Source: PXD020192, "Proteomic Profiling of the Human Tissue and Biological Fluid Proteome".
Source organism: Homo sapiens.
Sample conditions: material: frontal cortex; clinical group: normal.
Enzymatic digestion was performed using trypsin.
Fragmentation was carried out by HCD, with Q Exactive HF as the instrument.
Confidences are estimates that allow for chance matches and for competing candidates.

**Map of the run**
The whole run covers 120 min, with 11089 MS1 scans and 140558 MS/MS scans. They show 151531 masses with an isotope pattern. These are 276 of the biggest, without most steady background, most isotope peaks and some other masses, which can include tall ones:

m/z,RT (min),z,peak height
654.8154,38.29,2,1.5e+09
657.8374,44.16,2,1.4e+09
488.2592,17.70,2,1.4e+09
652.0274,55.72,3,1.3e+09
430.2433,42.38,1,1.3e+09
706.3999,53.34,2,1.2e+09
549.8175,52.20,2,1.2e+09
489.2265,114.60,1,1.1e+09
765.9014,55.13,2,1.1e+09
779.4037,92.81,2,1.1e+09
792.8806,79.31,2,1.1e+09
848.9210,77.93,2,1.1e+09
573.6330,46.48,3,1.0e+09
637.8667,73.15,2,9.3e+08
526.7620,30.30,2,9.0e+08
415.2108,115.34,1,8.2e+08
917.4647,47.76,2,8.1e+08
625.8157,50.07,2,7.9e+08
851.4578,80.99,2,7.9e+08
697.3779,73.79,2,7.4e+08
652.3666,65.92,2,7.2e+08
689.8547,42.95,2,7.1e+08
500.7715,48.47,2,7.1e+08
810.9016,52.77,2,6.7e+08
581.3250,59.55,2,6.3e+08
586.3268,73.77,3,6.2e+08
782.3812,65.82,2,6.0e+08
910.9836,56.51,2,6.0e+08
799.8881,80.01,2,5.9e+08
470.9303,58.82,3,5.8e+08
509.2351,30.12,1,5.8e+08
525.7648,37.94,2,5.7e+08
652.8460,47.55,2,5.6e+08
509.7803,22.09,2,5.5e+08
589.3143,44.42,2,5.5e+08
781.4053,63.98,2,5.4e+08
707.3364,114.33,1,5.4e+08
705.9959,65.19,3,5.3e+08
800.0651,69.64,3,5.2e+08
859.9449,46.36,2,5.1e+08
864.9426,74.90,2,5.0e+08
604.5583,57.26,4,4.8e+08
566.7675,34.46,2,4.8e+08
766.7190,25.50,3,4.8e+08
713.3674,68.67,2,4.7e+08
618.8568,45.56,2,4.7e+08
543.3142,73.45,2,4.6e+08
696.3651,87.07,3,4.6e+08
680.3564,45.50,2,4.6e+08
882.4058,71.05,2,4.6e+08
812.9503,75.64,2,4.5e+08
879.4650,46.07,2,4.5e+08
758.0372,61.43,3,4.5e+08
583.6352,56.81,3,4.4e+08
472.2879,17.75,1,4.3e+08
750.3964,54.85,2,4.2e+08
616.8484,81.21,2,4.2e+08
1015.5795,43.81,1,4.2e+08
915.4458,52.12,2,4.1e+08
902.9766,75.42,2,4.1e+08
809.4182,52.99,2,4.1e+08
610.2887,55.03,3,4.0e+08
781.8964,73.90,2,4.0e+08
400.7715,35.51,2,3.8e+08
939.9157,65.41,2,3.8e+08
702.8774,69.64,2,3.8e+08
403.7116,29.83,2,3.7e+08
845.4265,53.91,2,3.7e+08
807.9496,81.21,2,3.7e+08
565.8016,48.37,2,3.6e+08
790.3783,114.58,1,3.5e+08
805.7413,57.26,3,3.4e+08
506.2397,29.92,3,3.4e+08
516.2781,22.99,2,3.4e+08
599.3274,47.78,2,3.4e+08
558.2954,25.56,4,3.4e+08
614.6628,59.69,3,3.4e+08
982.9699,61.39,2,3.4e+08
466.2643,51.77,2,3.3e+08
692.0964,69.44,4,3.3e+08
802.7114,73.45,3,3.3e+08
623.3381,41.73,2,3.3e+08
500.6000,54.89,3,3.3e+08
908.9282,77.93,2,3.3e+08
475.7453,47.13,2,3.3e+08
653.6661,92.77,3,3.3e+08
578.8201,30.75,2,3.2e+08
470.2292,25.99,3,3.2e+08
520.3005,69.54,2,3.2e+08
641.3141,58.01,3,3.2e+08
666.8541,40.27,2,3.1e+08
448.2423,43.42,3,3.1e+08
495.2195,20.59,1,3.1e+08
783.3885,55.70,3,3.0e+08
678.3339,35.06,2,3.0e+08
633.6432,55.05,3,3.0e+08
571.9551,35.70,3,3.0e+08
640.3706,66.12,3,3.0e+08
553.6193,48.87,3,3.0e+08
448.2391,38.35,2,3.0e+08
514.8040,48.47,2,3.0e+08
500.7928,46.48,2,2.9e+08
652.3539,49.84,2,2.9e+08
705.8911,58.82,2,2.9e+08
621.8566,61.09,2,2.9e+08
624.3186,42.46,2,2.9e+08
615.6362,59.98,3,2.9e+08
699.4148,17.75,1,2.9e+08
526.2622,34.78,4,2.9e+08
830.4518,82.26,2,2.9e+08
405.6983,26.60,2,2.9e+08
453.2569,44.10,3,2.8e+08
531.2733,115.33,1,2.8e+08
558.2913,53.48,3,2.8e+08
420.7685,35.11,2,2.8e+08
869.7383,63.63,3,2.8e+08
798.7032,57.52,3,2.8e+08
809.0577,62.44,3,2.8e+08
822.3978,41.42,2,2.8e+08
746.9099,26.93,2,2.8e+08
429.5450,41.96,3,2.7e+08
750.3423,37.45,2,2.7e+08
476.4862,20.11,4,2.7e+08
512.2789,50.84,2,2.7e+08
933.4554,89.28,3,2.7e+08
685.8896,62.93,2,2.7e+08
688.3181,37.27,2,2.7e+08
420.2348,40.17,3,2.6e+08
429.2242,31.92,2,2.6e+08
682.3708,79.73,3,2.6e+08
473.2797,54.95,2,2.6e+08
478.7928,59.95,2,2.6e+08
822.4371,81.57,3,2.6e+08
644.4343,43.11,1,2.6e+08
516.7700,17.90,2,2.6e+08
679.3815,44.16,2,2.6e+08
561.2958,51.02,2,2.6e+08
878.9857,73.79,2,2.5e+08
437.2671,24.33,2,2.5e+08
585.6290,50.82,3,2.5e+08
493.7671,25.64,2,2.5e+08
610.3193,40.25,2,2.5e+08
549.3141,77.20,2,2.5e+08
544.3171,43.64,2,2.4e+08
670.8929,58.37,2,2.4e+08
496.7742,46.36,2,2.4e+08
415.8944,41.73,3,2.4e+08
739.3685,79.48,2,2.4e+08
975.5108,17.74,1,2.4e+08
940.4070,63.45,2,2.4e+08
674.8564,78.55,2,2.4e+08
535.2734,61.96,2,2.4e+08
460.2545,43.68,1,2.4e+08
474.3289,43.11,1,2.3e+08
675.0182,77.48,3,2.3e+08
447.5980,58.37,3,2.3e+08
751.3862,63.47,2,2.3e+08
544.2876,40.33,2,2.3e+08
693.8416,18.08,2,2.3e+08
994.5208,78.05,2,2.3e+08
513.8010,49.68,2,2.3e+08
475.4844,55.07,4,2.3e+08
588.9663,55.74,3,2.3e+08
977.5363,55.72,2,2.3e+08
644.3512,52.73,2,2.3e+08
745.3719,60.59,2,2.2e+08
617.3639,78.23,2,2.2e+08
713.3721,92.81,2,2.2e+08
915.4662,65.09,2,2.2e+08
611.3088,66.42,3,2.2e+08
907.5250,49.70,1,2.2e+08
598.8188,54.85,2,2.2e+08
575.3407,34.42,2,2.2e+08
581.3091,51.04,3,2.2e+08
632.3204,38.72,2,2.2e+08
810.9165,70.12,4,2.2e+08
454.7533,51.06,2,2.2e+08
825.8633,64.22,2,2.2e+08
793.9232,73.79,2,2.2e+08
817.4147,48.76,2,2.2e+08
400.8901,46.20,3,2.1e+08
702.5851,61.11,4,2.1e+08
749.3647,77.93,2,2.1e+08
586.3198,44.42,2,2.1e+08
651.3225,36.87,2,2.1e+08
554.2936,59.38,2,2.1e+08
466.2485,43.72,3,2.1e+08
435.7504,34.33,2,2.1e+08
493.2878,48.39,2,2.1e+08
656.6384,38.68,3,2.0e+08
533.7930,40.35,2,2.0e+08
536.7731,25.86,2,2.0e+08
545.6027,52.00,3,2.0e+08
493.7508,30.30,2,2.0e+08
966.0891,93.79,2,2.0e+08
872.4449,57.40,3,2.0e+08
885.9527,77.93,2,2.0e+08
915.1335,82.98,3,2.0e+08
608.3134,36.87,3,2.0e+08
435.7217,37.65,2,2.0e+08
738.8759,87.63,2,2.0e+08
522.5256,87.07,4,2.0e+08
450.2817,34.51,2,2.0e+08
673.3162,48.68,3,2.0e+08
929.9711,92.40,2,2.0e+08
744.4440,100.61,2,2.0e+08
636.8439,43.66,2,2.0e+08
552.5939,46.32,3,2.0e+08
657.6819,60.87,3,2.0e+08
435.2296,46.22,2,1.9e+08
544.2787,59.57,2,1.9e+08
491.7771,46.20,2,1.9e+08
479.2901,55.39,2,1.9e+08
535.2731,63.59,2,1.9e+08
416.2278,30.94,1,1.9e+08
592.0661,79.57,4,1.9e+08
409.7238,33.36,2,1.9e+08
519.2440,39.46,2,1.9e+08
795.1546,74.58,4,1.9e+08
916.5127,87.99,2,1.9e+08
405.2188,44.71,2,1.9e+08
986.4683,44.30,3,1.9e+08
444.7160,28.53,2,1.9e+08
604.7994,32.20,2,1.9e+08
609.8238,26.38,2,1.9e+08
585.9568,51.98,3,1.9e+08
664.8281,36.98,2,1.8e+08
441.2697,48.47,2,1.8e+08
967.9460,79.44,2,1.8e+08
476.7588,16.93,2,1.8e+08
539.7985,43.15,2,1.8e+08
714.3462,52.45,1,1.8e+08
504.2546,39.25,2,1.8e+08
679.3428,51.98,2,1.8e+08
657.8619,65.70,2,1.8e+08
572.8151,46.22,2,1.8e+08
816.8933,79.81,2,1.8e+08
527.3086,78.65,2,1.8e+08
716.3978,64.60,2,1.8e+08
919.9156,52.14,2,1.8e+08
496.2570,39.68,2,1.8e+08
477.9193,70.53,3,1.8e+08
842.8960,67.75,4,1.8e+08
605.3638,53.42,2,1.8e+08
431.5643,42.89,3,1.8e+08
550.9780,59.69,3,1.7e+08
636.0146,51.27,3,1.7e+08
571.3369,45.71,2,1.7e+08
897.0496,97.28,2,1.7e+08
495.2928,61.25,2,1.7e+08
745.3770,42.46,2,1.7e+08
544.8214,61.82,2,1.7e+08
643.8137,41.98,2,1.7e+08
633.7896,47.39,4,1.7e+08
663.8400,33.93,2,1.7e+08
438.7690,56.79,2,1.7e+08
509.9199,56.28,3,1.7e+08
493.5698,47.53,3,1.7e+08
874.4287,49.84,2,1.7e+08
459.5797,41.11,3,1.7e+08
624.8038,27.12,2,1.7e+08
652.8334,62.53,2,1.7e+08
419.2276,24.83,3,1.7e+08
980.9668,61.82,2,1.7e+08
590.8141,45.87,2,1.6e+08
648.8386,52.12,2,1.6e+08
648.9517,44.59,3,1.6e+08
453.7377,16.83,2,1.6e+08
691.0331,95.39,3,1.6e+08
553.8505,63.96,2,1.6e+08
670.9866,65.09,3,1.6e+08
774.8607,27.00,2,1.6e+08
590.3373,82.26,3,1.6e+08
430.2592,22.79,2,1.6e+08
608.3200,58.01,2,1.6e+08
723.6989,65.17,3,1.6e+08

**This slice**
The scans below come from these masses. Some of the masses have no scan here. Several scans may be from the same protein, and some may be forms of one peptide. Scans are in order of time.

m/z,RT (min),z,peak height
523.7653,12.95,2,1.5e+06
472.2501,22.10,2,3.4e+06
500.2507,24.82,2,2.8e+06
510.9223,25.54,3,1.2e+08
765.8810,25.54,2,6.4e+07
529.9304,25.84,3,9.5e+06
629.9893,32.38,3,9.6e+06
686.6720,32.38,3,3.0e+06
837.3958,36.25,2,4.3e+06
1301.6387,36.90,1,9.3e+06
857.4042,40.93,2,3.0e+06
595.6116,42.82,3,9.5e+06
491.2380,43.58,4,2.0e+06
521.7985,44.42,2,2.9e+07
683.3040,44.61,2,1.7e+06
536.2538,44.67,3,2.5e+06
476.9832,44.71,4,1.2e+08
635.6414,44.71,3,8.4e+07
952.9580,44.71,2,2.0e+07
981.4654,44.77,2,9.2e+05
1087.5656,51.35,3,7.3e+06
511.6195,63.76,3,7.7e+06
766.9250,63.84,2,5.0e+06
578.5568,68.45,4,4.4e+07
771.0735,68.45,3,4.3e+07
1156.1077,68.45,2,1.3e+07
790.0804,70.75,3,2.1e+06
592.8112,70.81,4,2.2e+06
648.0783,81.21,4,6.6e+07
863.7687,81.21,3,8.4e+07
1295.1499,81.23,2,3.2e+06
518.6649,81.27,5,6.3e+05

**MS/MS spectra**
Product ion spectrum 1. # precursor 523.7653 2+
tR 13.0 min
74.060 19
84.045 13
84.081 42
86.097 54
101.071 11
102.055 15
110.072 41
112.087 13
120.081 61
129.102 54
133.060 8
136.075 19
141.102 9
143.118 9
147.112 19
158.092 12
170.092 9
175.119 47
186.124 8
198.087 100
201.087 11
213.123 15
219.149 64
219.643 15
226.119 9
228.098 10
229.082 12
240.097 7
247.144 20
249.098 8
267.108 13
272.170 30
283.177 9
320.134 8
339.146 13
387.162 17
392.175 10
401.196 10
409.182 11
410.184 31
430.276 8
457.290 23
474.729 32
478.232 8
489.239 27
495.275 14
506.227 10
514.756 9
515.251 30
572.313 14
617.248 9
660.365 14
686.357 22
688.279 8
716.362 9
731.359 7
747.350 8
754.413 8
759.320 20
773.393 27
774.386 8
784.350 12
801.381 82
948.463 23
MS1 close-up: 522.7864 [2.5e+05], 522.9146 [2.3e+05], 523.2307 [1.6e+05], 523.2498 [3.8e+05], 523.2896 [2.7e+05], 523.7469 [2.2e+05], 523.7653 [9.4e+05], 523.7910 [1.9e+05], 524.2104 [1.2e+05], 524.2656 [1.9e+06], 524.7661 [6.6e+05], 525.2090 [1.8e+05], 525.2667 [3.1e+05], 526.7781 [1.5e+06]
Best candidate: RDDTEAAIR
Posterior probability: 60%
Source protein: Neurofilament medium polypeptide (NEFM, P07197), if the peptide is right
Fragment annotation: 175.12 = y1; 430.28 = y4; 660.37 = y6; 387.16 = b3; 617.25 = b5; 688.28 = b6; 759.32 = b7; 158.09 = y1-17; 514.76 = precursor-18(2+); 515.25 = precursor-17(2+); 74.06 = immonium T; 84.05 = immonium E-18; 86.10 = immonium L/I; 102.06 = immonium E; 112.09 = immonium R-17

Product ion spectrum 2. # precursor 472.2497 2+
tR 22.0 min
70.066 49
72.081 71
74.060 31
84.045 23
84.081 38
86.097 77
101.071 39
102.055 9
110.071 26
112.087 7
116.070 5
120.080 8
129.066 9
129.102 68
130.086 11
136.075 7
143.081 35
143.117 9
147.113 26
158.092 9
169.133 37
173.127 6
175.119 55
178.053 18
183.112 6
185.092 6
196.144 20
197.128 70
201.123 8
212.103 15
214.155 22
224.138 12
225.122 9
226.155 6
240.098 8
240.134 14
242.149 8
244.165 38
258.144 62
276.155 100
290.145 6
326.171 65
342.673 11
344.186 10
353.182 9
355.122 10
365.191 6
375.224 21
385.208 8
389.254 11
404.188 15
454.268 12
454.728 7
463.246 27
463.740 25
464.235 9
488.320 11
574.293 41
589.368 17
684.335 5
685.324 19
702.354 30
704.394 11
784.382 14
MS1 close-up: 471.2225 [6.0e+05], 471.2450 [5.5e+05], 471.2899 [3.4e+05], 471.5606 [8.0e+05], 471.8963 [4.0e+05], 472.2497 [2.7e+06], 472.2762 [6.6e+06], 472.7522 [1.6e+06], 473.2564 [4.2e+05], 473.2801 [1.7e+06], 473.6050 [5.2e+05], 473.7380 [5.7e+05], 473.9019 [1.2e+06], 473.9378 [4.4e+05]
Best candidate: QLQGLNDR
Posterior probability: 99%
Source protein: Neurofilament medium polypeptide (NEFM, P07197) (or a close relative)
Fragment annotation: 175.12 = y1; 290.15 = y2; 404.19 = y3; 574.29 = y5; 702.35 = y6; 242.15 = b2; 158.09 = y1-17; 684.34 = y6-18; 685.32 = y6-17; 342.67 = y6-18(2+); 224.14 = b2-18; 225.12 = b2-17; 353.18 = b3-17; 101.07 = a1; 214.16 = a2; 463.25 = precursor-18(2+); 463.74 = precursor-17(2+); 84.05 = immonium Q-17; 86.10 = immonium L/I; 112.09 = immonium R-17

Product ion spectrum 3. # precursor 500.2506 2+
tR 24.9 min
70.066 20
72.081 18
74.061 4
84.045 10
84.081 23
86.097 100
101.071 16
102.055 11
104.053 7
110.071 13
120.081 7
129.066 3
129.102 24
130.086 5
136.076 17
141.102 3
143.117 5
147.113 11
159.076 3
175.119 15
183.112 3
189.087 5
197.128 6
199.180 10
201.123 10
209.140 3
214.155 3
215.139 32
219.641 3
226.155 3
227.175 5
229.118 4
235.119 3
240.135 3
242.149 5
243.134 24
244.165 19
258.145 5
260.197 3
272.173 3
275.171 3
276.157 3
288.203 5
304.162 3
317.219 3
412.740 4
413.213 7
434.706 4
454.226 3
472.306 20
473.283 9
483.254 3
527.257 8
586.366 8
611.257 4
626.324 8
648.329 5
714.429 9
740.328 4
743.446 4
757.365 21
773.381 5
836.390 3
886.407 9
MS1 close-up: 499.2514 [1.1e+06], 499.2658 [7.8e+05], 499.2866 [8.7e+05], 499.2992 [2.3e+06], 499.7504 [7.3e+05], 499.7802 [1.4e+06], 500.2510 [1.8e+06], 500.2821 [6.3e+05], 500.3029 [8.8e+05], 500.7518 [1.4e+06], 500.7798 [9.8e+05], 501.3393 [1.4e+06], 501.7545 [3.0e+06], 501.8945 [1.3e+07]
Best candidate: LEMVNHEK
Posterior probability: 99%
Source protein: Neurofilament medium polypeptide (NEFM, P07197)
Fragment annotation: 147.11 = y1; 276.16 = y2; 413.21 = y3; 527.26 = y4; 626.32 = y5; 757.37 = y6; 886.41 = y7; 243.13 = b2; 129.10 = y1-18; 130.09 = y1-17; 258.15 = y2-18; 434.71 = y7-18(2+); 215.14 = a2; 72.08 = immonium V; 84.05 = immonium E-18; 84.08 = immonium K-17; 86.10 = immonium L/I; 102.06 = immonium E; 104.05 = immonium M; 110.07 = immonium H

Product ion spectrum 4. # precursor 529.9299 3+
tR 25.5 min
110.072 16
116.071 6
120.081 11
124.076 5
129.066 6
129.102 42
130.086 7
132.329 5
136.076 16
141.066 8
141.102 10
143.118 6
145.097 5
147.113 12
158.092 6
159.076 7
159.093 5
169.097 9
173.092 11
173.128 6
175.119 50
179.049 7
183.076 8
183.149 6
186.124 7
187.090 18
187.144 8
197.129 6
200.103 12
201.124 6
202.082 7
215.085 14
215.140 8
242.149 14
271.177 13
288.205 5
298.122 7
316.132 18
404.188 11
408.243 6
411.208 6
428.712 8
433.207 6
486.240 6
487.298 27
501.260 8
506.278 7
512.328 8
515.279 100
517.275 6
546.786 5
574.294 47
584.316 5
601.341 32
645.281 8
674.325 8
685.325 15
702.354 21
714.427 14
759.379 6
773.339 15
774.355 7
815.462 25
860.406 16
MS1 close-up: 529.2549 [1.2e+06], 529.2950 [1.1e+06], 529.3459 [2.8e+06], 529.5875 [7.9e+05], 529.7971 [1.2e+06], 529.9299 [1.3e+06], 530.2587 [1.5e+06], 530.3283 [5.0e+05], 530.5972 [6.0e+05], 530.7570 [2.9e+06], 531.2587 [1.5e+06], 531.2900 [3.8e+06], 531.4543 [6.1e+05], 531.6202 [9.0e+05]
Best candidate: (cam)-SNEKEQLQGLNDR
Posterior probability: 35%
Other candidates: SNEK(cam)EQLQGLNDR 20%; SNEKE(cam)QLQGLNDR 10%; SNE(cam)KEQLQGLNDR 10%
Source protein: Neurofilament medium polypeptide (NEFM, P07197), if the peptide is right
Fragment annotation (first sequence): 175.12 = y1; 404.19 = y3; 517.28 = y4; 574.29 = y5; 702.35 = y6; 645.28 = b5; 773.34 = b6; 158.09 = y1-17; 685.33 = y6-17

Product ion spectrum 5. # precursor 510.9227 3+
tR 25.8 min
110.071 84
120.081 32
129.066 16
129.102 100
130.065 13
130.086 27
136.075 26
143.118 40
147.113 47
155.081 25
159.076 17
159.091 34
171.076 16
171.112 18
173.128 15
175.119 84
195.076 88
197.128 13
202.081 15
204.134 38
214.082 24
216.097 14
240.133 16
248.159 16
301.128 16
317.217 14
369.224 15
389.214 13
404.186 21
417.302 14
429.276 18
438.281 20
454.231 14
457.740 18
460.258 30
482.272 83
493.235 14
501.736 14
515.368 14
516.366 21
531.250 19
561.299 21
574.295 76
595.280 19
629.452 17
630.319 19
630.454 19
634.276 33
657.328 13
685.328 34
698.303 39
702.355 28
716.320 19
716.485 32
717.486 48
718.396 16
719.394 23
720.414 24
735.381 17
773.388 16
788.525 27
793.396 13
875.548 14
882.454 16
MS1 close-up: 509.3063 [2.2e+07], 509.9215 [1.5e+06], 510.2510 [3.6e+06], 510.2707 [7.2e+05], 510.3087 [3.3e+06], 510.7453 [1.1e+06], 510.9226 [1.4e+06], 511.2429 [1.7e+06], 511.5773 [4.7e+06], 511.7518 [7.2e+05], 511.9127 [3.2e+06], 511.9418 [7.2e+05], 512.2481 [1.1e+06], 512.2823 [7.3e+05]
Relative to scan 2, this peptide measures about 587.26 Da heavier. Shared peaks include that scan's y1, y3, y5 and y6.
Best candidate: SNEKEQLQGLNDR
Posterior probability: 99%
Source protein: Neurofilament medium polypeptide (NEFM, P07197)
Fragment annotation: 175.12 = y1; 404.19 = y3; 574.30 = y5; 702.36 = y6; 202.08 = b2; 716.32 = b6; 685.33 = y6-17; 698.30 = b6-18

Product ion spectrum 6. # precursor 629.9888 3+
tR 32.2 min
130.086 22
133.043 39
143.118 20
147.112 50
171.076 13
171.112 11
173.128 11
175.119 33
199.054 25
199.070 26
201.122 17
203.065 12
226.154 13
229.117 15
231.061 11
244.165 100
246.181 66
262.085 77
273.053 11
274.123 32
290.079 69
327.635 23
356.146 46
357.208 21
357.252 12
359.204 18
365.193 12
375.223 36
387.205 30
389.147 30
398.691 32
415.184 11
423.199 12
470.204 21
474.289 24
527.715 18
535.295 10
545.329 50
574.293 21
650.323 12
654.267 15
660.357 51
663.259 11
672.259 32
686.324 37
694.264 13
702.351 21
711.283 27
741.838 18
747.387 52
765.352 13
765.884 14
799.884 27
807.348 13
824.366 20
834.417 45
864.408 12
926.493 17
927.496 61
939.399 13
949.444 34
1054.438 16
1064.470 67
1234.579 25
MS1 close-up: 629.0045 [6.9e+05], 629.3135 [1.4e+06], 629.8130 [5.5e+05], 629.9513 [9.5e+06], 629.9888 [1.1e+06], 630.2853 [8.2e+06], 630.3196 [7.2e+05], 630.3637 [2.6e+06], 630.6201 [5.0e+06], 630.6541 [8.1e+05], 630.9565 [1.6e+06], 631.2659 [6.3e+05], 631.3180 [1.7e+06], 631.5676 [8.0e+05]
Best candidate: LSRSN(deam)EKEQLQGLNDR
Posterior probability: 40%
Other candidates: LSRSNEKEQ(deam)LQGLNDR 10%
Source protein: Neurofilament medium polypeptide (NEFM, P07197), if the peptide is right
Fragment annotation (first sequence): 175.12 = y1; 574.29 = y5; 702.35 = y6; 201.12 = b2; 173.13 = a2

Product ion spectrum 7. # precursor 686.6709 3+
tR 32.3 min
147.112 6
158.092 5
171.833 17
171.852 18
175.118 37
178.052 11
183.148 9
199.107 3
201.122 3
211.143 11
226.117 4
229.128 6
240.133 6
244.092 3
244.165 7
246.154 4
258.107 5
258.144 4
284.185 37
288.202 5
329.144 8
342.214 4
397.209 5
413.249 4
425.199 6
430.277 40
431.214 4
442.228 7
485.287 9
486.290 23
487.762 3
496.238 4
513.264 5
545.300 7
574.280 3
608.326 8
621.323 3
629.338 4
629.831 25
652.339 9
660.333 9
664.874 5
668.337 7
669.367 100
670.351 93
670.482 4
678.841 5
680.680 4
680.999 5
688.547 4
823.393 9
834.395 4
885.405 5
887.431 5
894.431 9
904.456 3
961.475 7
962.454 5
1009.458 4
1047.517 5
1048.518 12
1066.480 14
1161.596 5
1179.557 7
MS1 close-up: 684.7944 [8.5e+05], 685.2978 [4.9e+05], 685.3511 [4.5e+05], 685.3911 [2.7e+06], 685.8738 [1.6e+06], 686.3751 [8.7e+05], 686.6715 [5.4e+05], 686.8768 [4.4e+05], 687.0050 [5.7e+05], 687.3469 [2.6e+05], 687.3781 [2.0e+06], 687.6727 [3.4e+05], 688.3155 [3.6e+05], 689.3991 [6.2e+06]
Best candidate: QKQASHAQLGDAYDQEIR
Posterior probability: 99%
Source protein: Neurofilament medium polypeptide (NEFM, P07197)
Fragment annotation: 175.12 = y1; 288.20 = y2; 545.30 = y4; 660.33 = y5; 823.39 = y6; 894.43 = y7; 1009.46 = y8; 1066.48 = y9; 1179.56 = y10; 158.09 = y1-17; 240.13 = b2-17; 431.21 = b8-18(2+); 487.76 = b9-18(2+); 574.28 = b11-17(2+); 681.00 = precursor-17(3+)

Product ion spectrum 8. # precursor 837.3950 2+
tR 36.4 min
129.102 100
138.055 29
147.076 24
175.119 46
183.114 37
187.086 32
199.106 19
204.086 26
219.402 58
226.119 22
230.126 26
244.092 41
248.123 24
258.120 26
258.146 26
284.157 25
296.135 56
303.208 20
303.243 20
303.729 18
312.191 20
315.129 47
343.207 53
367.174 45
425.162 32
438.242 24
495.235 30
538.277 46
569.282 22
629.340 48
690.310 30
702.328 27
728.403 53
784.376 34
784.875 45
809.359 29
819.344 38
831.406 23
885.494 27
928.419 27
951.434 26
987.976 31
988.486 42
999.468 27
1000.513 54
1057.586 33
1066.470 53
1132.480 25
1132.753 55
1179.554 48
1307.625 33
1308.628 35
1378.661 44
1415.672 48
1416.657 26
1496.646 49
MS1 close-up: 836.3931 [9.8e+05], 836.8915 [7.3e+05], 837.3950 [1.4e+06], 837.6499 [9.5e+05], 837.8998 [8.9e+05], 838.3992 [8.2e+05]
Compared with scan 7, this peptide measures about 384.22 Da lighter. Recurring here: that scan's y1, y9 and y10.
Best candidate: ASHAQLGDAYDQEIR
Posterior probability: 85%
Source protein: Neurofilament medium polypeptide (NEFM, P07197)
Fragment annotation: 175.12 = y1; 1066.47 = y9; 1179.55 = y10; 1307.63 = y11; 1378.66 = y12; 296.14 = b3; 367.17 = b4; 495.24 = b5; 1308.63 = y11 iso1

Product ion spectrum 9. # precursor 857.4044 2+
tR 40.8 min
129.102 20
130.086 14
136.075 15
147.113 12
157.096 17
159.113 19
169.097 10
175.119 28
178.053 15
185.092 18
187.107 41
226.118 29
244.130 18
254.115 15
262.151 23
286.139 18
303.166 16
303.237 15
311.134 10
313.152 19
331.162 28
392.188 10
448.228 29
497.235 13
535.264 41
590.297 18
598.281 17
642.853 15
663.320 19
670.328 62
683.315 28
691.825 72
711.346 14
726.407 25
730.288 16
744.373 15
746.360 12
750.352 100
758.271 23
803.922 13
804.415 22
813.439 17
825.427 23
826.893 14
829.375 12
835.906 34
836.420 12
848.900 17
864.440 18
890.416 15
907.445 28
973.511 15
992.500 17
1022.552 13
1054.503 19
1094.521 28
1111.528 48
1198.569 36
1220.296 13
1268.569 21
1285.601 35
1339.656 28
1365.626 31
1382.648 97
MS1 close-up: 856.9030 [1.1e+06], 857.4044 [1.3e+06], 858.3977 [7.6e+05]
Best candidate: VSGSPSSGFRSQ(deam)SWSR with an M+1 precursor
Posterior probability: 90%
Source protein: Neurofilament medium polypeptide (NEFM, P07197)
Fragment annotation: 175.12 = y1; 262.15 = y2; 448.23 = y3; 535.26 = y4; 907.45 = y7; 1054.50 = y8; 1111.53 = y9; 1198.57 = y10; 1285.60 = y11; 1382.65 = y12; 691.83 = y12(2+); 187.11 = b2; 244.13 = b3; 331.16 = b4; 890.42 = y7-17; 1268.57 = y11-17; 1365.63 = y12-17; 683.32 = y12-17(2+); 169.10 = b2-18; 226.12 = b3-18; 313.15 = b4-18; 497.24 = b6-18; 159.11 = a2; 303.17 = a4; 157.10 = int. SP-28; 185.09 = int. SP

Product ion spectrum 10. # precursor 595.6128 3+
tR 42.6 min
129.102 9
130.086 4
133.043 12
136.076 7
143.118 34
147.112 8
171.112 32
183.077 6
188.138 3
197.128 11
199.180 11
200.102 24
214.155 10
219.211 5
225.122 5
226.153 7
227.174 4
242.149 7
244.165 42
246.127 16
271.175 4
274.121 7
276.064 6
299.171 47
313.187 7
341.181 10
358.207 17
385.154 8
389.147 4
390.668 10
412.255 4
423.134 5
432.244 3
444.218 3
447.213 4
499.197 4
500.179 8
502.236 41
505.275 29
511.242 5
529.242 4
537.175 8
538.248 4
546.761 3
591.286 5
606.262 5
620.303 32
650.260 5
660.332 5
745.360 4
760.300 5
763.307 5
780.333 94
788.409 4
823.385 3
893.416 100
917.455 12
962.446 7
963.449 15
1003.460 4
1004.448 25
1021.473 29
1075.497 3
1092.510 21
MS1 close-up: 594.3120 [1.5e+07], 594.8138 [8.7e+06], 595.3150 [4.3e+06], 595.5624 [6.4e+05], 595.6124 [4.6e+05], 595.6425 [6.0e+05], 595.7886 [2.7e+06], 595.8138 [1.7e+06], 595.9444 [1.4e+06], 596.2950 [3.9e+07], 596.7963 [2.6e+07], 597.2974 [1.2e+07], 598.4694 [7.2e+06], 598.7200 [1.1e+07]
Best candidate: unidentified

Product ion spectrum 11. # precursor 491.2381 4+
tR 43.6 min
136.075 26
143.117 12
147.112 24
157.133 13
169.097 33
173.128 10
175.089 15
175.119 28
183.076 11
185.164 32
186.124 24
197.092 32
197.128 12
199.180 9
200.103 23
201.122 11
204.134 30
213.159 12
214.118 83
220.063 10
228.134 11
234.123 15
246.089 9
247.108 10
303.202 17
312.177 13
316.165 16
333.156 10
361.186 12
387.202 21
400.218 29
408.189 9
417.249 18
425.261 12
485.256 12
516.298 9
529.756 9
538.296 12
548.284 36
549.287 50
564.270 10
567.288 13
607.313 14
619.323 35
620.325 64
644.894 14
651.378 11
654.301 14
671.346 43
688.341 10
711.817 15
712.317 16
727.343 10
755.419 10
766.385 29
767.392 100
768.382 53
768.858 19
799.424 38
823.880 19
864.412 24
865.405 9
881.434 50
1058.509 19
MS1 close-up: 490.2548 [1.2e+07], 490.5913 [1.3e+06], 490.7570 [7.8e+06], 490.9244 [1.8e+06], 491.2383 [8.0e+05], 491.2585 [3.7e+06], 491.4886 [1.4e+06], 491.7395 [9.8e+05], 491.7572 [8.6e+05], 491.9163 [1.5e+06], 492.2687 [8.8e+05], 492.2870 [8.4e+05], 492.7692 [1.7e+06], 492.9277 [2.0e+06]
Best candidate: no peptide assigned

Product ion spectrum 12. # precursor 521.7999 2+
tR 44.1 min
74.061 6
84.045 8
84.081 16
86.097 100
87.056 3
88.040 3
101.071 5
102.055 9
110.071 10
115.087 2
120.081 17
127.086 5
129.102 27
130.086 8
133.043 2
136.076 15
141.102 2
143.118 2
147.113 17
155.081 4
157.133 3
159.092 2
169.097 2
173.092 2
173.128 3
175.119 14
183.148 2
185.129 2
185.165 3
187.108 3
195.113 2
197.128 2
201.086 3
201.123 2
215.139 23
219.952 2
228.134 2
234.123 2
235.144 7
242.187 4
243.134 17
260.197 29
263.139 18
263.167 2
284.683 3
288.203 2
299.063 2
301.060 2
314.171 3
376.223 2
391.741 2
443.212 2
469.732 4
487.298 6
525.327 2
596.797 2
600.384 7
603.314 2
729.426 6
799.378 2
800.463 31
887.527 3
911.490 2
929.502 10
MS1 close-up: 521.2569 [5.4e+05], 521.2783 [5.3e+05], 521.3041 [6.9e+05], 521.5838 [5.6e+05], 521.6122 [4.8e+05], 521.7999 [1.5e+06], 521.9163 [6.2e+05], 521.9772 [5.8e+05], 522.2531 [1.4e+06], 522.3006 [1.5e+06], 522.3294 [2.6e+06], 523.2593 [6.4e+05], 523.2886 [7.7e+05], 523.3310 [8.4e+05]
Best candidate: IEAEIQALR
Posterior probability: 99%
Source protein: Neurofilament medium polypeptide (NEFM, P07197)
Fragment annotation: 175.12 = y1; 288.20 = y2; 487.30 = y4; 600.38 = y5; 729.43 = y6; 800.46 = y7; 929.50 = y8; 243.13 = b2; 314.17 = b3; 443.21 = b4; 911.49 = y8-18; 215.14 = a2; 157.13 = int. AL-28; 173.09 = int. EA-28; 185.13 = int. AL; 201.09 = int. EA; 84.05 = immonium E-18; 86.10 = immonium L/I; 101.07 = immonium Q; 102.06 = immonium E

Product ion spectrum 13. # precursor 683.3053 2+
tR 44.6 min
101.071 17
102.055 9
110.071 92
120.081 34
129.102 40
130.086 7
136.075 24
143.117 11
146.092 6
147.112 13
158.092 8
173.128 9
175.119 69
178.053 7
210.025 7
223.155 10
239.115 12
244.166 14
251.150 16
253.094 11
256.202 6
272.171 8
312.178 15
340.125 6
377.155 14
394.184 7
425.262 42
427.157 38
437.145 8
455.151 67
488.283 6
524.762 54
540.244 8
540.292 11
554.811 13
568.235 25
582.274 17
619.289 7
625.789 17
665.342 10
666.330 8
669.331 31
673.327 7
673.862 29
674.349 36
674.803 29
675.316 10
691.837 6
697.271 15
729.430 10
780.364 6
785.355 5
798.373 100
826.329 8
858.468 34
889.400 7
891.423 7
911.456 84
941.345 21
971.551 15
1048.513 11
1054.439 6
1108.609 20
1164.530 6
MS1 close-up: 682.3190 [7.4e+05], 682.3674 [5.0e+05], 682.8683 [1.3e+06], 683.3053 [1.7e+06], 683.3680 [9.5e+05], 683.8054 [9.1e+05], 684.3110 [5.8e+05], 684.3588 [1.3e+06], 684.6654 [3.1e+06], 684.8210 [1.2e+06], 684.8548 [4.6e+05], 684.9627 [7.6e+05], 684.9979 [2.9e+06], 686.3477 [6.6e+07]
Best candidate: DSDHLEEDIHR
Posterior probability: 99%
Source protein: Neurofilament medium polypeptide (NEFM, P07197)
Fragment annotation: 175.12 = y1; 312.18 = y2; 425.26 = y3; 540.29 = y4; 669.33 = y5; 798.37 = y6; 911.46 = y7; 1048.51 = y8; 524.76 = y8(2+); 582.27 = y9(2+); 625.79 = y10(2+); 455.15 = b4; 568.24 = b5; 697.27 = b6; 941.35 = b8; 1054.44 = b9; 158.09 = y1-17; 780.36 = y6-18; 437.15 = b4-18; 427.16 = a4; 540.24 = a5; 223.16 = int. HL-28; 251.15 = int. HL; 253.09 = int. DH; 340.13 = int. SDH; 102.06 = immonium E; 110.07 = immonium H

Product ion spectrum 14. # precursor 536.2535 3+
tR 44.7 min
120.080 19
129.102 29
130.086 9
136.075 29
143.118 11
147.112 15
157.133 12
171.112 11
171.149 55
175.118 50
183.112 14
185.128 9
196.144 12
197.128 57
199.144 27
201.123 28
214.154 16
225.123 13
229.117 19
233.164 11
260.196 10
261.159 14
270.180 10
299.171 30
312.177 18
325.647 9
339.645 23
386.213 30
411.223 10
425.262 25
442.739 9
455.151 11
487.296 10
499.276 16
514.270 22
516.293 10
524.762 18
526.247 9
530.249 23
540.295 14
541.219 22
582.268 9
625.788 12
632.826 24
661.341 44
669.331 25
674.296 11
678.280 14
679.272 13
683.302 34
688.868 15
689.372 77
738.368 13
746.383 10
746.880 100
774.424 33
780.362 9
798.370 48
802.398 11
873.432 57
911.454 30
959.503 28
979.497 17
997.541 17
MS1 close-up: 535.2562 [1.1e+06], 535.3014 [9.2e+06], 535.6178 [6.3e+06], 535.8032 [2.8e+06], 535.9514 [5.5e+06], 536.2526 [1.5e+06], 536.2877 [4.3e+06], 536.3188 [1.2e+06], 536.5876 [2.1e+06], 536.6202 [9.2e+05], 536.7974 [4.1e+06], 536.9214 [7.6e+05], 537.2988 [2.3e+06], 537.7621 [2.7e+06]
Relative to scan 13, this peptide measures about 241.14 Da heavier. Recurring here: that scan's y2, y3, y5, y6, y7, y8(2+), y9(2+) and y10(2+).
Best candidate: QLDSDHLEEDIHR
Posterior probability: 99%
Source protein: Neurofilament medium polypeptide (NEFM, P07197)
Fragment annotation: 175.12 = y1; 312.18 = y2; 425.26 = y3; 669.33 = y5; 798.37 = y6; 911.45 = y7; 524.76 = y8(2+); 582.27 = y9(2+); 625.79 = y10(2+); 683.30 = y11(2+); 780.36 = y6-18; 674.30 = y11-18(2+); 225.12 = b2-17; 541.22 = b5-18; 678.28 = b6-18; 679.27 = b6-17; 339.65 = b6-18(2+); 214.15 = a2; 530.25 = precursor-18(3+); 455.15 = int. DSDH

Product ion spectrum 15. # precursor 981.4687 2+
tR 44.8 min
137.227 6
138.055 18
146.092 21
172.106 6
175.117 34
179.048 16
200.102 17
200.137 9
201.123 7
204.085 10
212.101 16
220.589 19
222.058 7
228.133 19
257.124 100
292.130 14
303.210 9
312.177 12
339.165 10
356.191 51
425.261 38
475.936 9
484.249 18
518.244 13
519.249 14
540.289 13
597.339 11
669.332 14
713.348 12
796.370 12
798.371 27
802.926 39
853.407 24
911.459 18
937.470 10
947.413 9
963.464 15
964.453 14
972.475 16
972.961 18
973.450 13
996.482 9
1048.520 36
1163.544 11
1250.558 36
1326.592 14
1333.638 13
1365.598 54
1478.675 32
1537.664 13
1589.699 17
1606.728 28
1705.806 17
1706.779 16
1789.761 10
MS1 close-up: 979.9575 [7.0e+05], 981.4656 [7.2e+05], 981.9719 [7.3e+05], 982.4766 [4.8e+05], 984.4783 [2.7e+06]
Relative to scan 14, the neutral mass is about 355.18 Da heavier. Recurring here: that scan's y1, y2, y3, y5, y6 and y7.
Best candidate: (cam)-AQVQLDSDHLEEDIHR
Posterior probability: 75%
Source protein: Neurofilament medium polypeptide (NEFM, P07197), if the peptide is right
Fragment annotation: 175.12 = y1; 312.18 = y2; 425.26 = y3; 540.29 = y4; 669.33 = y5; 798.37 = y6; 911.46 = y7; 1048.52 = y8; 1163.54 = y9; 1250.56 = y10; 1365.60 = y11; 1478.68 = y12; 1606.73 = y13; 1705.81 = y14; 853.41 = y14(2+); 257.12 = b2; 356.19 = b3; 484.25 = b4; 597.34 = b5; 1537.66 = b13; 1589.70 = y13-17; 339.17 = b3-17; 972.48 = precursor-18(2+); 972.96 = precursor-17(2+); 200.14 = int. QV-28; 228.13 = int. QV

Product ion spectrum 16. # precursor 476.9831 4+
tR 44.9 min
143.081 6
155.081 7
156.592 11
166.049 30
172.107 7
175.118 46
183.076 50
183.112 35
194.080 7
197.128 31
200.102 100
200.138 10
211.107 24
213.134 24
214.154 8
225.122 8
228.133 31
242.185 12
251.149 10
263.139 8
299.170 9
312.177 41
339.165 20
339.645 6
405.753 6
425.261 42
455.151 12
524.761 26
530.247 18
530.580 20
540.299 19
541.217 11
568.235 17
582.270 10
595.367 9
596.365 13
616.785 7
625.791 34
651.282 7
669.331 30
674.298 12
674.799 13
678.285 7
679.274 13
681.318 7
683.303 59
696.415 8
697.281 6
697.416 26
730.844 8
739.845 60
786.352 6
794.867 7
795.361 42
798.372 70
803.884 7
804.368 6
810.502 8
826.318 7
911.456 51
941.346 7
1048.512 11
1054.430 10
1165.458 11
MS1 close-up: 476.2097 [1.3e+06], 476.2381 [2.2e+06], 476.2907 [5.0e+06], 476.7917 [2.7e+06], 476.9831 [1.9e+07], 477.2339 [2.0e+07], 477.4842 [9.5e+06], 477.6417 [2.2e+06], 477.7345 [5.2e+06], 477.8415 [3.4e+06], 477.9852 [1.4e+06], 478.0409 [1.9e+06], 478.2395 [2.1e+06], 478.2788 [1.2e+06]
Against scan 14, the neutral mass is about 298.16 Da heavier. Shared peaks include scan 14's y3, y5, y6, y7, y8(2+), y9(2+), y10(2+) and y11(2+).
Best candidate: AQVQLDSDHLEEDIHR
Posterior probability: 99%
Source protein: Neurofilament medium polypeptide (NEFM, P07197)
Fragment annotation: 175.12 = y1; 312.18 = y2; 156.59 = y2(2+); 425.26 = y3; 213.13 = y3(2+); 669.33 = y5; 798.37 = y6; 911.46 = y7; 1048.51 = y8; 524.76 = y8(2+); 582.27 = y9(2+); 625.79 = y10(2+); 683.30 = y11(2+); 739.85 = y12(2+); 200.10 = b2; 299.17 = b3; 616.79 = y10-18(2+); 674.30 = y11-18(2+); 730.84 = y12-18(2+); 794.87 = y13-18(2+); 795.36 = y13-17(2+); 183.08 = b2-17; 674.80 = b12-17(2+); 172.11 = a2; 200.14 = int. QV-28; 228.13 = int. QV; 251.15 = int. HL; 455.15 = int. DSDH

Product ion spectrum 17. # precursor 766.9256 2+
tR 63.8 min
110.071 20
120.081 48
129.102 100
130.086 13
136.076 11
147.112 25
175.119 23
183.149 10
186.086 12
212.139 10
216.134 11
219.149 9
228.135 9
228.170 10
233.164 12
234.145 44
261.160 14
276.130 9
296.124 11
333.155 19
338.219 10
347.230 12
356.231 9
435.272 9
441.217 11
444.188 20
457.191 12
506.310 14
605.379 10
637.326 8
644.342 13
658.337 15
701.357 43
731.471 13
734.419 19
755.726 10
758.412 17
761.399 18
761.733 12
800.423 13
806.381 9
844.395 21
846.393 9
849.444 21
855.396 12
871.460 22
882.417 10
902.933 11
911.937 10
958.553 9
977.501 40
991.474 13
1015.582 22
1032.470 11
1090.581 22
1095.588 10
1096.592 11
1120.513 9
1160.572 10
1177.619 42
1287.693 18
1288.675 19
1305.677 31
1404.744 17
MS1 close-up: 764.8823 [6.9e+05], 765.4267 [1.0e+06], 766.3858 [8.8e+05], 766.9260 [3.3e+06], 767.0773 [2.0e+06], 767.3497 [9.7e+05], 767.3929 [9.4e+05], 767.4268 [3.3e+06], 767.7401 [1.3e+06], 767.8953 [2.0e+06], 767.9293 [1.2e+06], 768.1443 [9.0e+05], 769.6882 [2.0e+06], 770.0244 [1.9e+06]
Best candidate: KVQSLQDEVAFLR
Posterior probability: 99%
Source protein: Neurofilament medium polypeptide (NEFM, P07197)
Fragment annotation: 175.12 = y1; 435.27 = y3; 506.31 = y4; 605.38 = y5; 734.42 = y6; 849.44 = y7; 977.50 = y8; 1090.58 = y9; 1177.62 = y10; 1305.68 = y11; 1404.74 = y12; 228.17 = b2; 356.23 = b3; 644.34 = y11-18(2+); 338.22 = b3-18; 758.41 = precursor-17(2+); 120.08 = immonium F

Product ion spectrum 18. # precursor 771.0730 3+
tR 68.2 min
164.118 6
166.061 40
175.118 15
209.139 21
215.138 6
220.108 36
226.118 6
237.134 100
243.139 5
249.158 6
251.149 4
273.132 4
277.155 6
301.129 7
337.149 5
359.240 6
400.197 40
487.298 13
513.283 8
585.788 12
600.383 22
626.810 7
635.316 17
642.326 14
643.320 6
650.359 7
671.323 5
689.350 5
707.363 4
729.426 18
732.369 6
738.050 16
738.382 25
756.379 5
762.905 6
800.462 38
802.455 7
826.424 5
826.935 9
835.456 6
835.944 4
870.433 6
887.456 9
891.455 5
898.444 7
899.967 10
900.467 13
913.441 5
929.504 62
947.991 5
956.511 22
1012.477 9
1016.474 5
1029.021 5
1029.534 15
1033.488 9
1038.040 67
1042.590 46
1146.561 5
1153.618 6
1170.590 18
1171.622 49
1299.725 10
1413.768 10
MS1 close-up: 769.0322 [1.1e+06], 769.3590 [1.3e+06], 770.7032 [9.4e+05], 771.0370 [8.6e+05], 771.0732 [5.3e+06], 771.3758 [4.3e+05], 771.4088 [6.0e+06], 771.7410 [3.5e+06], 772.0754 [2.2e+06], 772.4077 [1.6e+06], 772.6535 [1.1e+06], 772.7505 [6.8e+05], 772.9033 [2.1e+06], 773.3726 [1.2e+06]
Against scan 12, this peptide measures about 1268.61 Da heavier. The peaks in common include that scan's y1, y4, y5, y6, y7 and y8.
Best candidate: VHYLEQQNKEIEAEIQALR
Posterior probability: 99%
Source protein: Neurofilament medium polypeptide (NEFM, P07197)
Fragment annotation: 175.12 = y1; 359.24 = y3; 487.30 = y4; 600.38 = y5; 729.43 = y6; 800.46 = y7; 929.50 = y8; 1042.59 = y9; 1171.62 = y10; 1299.73 = y11; 650.36 = y11(2+); 1413.77 = y12; 835.46 = y14(2+); 899.97 = y15(2+); 956.51 = y16(2+); 1038.04 = y17(2+); 738.05 = y18(3+); 237.13 = b2; 400.20 = b3; 513.28 = b4; 642.33 = b5; 898.44 = b7; 1012.48 = b8; 635.32 = b10(2+); 756.38 = b12(2+); 1153.62 = y10-18; 762.91 = y13-17(2+); 826.94 = y14-17(2+); 891.46 = y15-17(2+); 947.99 = y16-17(2+); 1029.53 = y17-17(2+); 209.14 = a2; 249.16 = int. YL-28; 277.16 = int. YL; 301.13 = int. HY; 738.38 = y18(3+) iso1; 900.47 = y15(2+) iso1

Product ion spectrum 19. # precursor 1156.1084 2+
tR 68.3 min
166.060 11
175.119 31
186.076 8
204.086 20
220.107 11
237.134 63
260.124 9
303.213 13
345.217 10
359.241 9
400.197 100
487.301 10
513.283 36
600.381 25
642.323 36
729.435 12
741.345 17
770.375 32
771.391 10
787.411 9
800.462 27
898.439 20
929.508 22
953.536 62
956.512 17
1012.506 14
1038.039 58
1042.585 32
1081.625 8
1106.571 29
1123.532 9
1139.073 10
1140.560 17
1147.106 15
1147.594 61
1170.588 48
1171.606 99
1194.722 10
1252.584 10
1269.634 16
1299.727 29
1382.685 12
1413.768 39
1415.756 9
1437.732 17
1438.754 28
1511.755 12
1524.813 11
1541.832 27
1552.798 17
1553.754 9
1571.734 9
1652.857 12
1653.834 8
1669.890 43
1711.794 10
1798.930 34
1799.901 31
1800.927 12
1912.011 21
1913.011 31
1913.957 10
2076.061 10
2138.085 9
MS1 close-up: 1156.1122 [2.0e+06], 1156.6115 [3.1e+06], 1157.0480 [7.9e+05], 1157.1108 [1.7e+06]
The same neutral mass as scan 18, at another charge and at about the same time. The peaks in common include that scan's y6, y7, y8, y9, y11, y12, y16(2+) and y17(2+).
Best candidate: VHYLEQQNKEIEAEIQALR
Posterior probability: 99%
Source protein: Neurofilament medium polypeptide (NEFM, P07197)
Fragment annotation: 175.12 = y1; 359.24 = y3; 487.30 = y4; 600.38 = y5; 729.44 = y6; 800.46 = y7; 929.51 = y8; 1042.59 = y9; 1299.73 = y11; 1413.77 = y12; 1541.83 = y13; 1669.89 = y14; 1798.93 = y15; 1912.01 = y16; 956.51 = y16(2+); 1038.04 = y17(2+); 1106.57 = y18(2+); 237.13 = b2; 400.20 = b3; 513.28 = b4; 642.32 = b5; 770.38 = b6; 898.44 = b7; 1269.63 = b10; 1511.76 = b12; 1012.51 = b17(2+); 1524.81 = y13-17; 1652.86 = y14-17; 1252.58 = b10-17; 1147.11 = precursor-18(2+); 1147.59 = precursor-17(2+); 1913.01 = y16 iso1

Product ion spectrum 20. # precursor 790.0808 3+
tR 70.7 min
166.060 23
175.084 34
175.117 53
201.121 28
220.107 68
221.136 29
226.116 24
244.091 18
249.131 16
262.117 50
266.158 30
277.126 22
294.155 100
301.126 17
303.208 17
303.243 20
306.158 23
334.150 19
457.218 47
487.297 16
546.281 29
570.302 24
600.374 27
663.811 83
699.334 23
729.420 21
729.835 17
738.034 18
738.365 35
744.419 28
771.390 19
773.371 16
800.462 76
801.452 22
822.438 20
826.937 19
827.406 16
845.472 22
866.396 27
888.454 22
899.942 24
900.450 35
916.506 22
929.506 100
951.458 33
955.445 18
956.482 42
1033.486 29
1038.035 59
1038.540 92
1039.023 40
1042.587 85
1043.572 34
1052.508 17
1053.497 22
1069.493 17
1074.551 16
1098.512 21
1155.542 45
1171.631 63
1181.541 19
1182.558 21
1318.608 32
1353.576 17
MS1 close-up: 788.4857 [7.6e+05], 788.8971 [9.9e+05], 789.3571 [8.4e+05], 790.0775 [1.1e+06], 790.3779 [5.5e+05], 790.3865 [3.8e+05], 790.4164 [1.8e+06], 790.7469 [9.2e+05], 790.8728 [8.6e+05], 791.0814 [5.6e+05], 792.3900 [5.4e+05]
Best candidate: (cam)-VHYLEQQNKEIEAEIQALR
Posterior probability: 45%
Other candidates: VH(cam)YLEQQNKEIEAEIQALR 25%
Source protein: Neurofilament medium polypeptide (NEFM, P07197), if the peptide is right
Fragment annotation (first sequence): 175.12 = y1; 487.30 = y4; 600.37 = y5; 729.42 = y6; 800.46 = y7; 929.51 = y8; 1042.59 = y9; 1171.63 = y10; 1038.04 = y17(2+); 294.16 = b2; 457.22 = b3; 570.30 = b4; 699.33 = b5; 827.41 = b6; 955.45 = b7; 1069.49 = b8; 826.94 = y14-17(2+); 220.11 = b3-18(2+); 266.16 = a2; 301.13 = int. HY; 1038.54 = y17(2+) iso1

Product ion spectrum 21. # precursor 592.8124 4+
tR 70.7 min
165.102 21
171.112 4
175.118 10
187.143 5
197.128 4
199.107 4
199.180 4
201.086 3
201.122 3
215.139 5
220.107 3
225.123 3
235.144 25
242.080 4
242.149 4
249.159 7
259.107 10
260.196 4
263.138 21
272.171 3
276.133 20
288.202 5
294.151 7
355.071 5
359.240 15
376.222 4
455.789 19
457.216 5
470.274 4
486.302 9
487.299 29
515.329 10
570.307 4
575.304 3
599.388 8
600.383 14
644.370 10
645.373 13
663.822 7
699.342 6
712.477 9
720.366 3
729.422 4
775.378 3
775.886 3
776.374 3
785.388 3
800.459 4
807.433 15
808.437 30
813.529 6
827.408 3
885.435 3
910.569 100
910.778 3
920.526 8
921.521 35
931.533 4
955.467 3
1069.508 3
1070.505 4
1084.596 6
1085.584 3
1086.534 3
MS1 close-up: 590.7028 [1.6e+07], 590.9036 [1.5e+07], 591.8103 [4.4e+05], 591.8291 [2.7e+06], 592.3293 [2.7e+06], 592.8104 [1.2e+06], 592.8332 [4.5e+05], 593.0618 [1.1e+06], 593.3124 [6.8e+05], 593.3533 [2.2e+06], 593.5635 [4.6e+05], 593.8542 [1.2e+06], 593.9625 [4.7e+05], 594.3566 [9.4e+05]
Compared with scan 19, this peptide measures about 57.02 Da heavier. Recurring here: that scan's y1, y3, y4, y5, y6 and y7. Shifted by that mass: scan 19's b2 to 294.15, b3 to 457.22, b4 to 570.31, b5 to 699.34, b6 to 827.41.
Best candidate: (cam)-VHYLEQQNKEIEAEIQALR
Posterior probability: 65%
Other candidates: VH(cam)YLEQQNKEIEAEIQALR 10%
Source protein: Neurofilament medium polypeptide (NEFM, P07197), if the peptide is right
Fragment annotation (first sequence): 175.12 = y1; 288.20 = y2; 359.24 = y3; 487.30 = y4; 600.38 = y5; 729.42 = y6; 800.46 = y7; 294.15 = b2; 457.22 = b3; 570.31 = b4; 699.34 = b5; 827.41 = b6; 955.47 = b7; 1069.51 = b8; 663.82 = b10(2+); 720.37 = b11(2+); 470.27 = y4-17; 220.11 = b3-18(2+); 775.89 = b12-18(2+); 776.37 = b12-17(2+); 1070.51 = b8 iso1

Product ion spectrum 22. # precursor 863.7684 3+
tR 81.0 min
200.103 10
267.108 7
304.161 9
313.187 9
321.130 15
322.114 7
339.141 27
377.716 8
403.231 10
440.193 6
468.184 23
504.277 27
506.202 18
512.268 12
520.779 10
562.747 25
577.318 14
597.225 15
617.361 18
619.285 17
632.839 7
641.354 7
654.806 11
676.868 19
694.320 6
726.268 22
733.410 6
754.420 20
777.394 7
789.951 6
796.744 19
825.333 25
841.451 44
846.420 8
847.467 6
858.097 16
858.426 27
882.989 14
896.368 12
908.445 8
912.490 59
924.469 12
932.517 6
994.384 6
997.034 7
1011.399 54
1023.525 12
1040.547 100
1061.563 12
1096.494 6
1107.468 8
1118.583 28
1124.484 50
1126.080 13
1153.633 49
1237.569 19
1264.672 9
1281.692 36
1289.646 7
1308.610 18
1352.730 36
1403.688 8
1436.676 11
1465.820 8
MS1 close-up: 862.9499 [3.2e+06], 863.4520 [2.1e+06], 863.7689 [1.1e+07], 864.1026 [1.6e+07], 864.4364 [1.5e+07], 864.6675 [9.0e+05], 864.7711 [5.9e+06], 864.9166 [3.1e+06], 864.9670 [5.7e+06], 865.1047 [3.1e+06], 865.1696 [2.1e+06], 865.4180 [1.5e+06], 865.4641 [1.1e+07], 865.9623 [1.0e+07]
Best candidate: SNHEEEVADLLAQIQASHITVER
Posterior probability: 99%
Source protein: Neurofilament medium polypeptide (NEFM, P07197)
Fragment annotation: 304.16 = y2; 403.23 = y3; 504.28 = y4; 617.36 = y5; 754.42 = y6; 377.72 = y6(2+); 841.45 = y7; 912.49 = y8; 1040.55 = y9; 520.78 = y9(2+); 1153.63 = y10; 577.32 = y10(2+); 1281.69 = y11; 641.35 = y11(2+); 1352.73 = y12; 676.87 = y12(2+); 1465.82 = y13; 733.41 = y13(2+); 789.95 = y14(2+); 847.47 = y15(2+); 882.99 = y16(2+); 932.52 = y17(2+); 997.03 = y18(2+); 1061.56 = y19(2+); 1126.08 = y20(2+); 796.74 = y21(3+); 339.14 = b3; 468.18 = b4; 597.23 = b5; 726.27 = b6; 825.33 = b7; 896.37 = b8; 1011.40 = b9; 506.20 = b9(2+); 1124.48 = b10; 562.75 = b10(2+); 1237.57 = b11; 619.29 = b11(2+); 1308.61 = b12; 654.81 = b12(2+); 1436.68 = b13; 1023.53 = y9-17; 512.27 = y9-17(2+); 1264.67 = y11-17; 632.84 = y11-17(2+); 321.13 = b3-18; 322.11 = b3-17; 994.38 = b9-17; 1107.47 = b10-17; 1096.49 = a10; 858.10 = precursor-17(3+); 200.10 = int. AQ; 267.11 = int. HE; 313.19 = int. LAQ; 858.43 = precursor-17(3+) iso1

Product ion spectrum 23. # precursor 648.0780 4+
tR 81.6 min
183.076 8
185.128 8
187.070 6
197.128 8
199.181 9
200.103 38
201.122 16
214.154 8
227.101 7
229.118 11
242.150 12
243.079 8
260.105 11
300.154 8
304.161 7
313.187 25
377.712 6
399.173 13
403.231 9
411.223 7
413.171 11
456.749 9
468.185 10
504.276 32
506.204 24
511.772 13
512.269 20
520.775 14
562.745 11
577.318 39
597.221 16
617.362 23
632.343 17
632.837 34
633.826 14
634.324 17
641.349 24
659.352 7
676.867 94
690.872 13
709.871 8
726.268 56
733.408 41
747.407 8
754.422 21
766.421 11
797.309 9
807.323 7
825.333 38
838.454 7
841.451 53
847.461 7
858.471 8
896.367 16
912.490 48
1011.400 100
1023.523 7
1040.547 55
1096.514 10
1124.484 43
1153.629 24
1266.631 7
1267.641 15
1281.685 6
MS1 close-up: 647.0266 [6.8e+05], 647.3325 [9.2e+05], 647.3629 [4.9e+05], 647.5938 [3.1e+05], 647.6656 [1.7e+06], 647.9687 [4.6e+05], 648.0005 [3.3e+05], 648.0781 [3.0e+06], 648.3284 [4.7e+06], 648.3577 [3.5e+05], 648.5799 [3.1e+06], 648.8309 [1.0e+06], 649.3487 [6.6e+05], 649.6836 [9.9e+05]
Same neutral mass as scan 22, in a different charge state. Recurring here: scan 22's y9(2+), y10, y10(2+), y11, y11(2+), y12(2+), y13(2+) and y15(2+).
Best candidate: SNHEEEVADLLAQIQASHITVER
Posterior probability: 99%
Source protein: Neurofilament medium polypeptide (NEFM, P07197)
Fragment annotation: 304.16 = y2; 403.23 = y3; 504.28 = y4; 617.36 = y5; 754.42 = y6; 377.71 = y6(2+); 841.45 = y7; 912.49 = y8; 456.75 = y8(2+); 1040.55 = y9; 520.78 = y9(2+); 1153.63 = y10; 577.32 = y10(2+); 1281.69 = y11; 641.35 = y11(2+); 676.87 = y12(2+); 733.41 = y13(2+); 847.46 = y15(2+); 468.19 = b4; 597.22 = b5; 726.27 = b6; 825.33 = b7; 413.17 = b7(2+); 896.37 = b8; 1011.40 = b9; 506.20 = b9(2+); 1124.48 = b10; 562.75 = b10(2+); 1023.52 = y9-17; 511.77 = y9-18(2+); 512.27 = y9-17(2+); 632.34 = y11-18(2+); 632.84 = y11-17(2+); 838.45 = y15-18(2+); 807.32 = b7-18; 185.13 = int. LA; 187.07 = int. AD; 200.10 = int. AQ; 201.12 = int. TV; 214.15 = int. QI-28; 229.12 = int. EV; 242.15 = int. QI; 300.15 = int. EVA; 313.19 = int. LAQ

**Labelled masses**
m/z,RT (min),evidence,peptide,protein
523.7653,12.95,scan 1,RDDTEAAIR (uncertain),"NEFM, if the peptide is right"
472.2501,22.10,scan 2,QLQGLNDR,NEFM (or a close relative)
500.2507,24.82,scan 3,LEMVNHEK,NEFM
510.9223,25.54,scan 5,SNEKEQLQGLNDR,NEFM
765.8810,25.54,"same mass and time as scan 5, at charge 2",SNEKEQLQGLNDR,NEFM
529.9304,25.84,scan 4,(cam)-SNEKEQLQGLNDR (only a guess),"NEFM, if the peptide is right"
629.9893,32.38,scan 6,LSRSN(deam)EKEQLQGLNDR (only a guess),"NEFM, if the peptide is right"
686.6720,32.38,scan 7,QKQASHAQLGDAYDQEIR,NEFM
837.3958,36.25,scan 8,ASHAQLGDAYDQEIR,NEFM
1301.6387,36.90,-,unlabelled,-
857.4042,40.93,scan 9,VSGSPSSGFRSQ(deam)SWSR with an M+1 precursor,NEFM
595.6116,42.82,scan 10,unlabelled,-
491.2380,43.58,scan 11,unlabelled,-
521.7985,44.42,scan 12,IEAEIQALR,NEFM
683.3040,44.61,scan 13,DSDHLEEDIHR,NEFM
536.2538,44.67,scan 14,QLDSDHLEEDIHR,NEFM
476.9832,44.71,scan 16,AQVQLDSDHLEEDIHR,NEFM
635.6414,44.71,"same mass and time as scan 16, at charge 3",AQVQLDSDHLEEDIHR,NEFM
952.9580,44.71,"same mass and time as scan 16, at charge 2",AQVQLDSDHLEEDIHR,NEFM
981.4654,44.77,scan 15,(cam)-AQVQLDSDHLEEDIHR (uncertain),"NEFM, if the peptide is right"
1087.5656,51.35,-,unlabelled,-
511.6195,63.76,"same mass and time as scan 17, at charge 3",KVQSLQDEVAFLR,NEFM
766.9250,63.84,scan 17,KVQSLQDEVAFLR,NEFM
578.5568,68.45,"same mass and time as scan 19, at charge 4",VHYLEQQNKEIEAEIQALR,NEFM
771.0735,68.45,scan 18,VHYLEQQNKEIEAEIQALR,NEFM
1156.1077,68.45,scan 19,VHYLEQQNKEIEAEIQALR,NEFM
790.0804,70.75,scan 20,(cam)-VHYLEQQNKEIEAEIQALR (only a guess),"NEFM, if the peptide is right"
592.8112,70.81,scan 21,(cam)-VHYLEQQNKEIEAEIQALR (uncertain),"NEFM, if the peptide is right"
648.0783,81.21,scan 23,SNHEEEVADLLAQIQASHITVER,NEFM
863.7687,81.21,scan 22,SNHEEEVADLLAQIQASHITVER,NEFM
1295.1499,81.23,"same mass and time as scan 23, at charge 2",SNHEEEVADLLAQIQASHITVER,NEFM
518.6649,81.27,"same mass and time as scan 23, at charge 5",SNHEEEVADLLAQIQASHITVER,NEFM

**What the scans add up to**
- Scans 2, 3, 5, 7, 8, 9, 12, 13, 14, 16, 17, 18, 19, 22 and 23: 13 peptides of Neurofilament medium polypeptide (NEFM, P07197). These scans cover residues 27-42, 99-111, 119-155, 161-184 and 223-258 of its 916 residues. 1 of the peptides could also come from a close relative. Scans 1, 4, 6, 15, 20 and 21 may belong here too.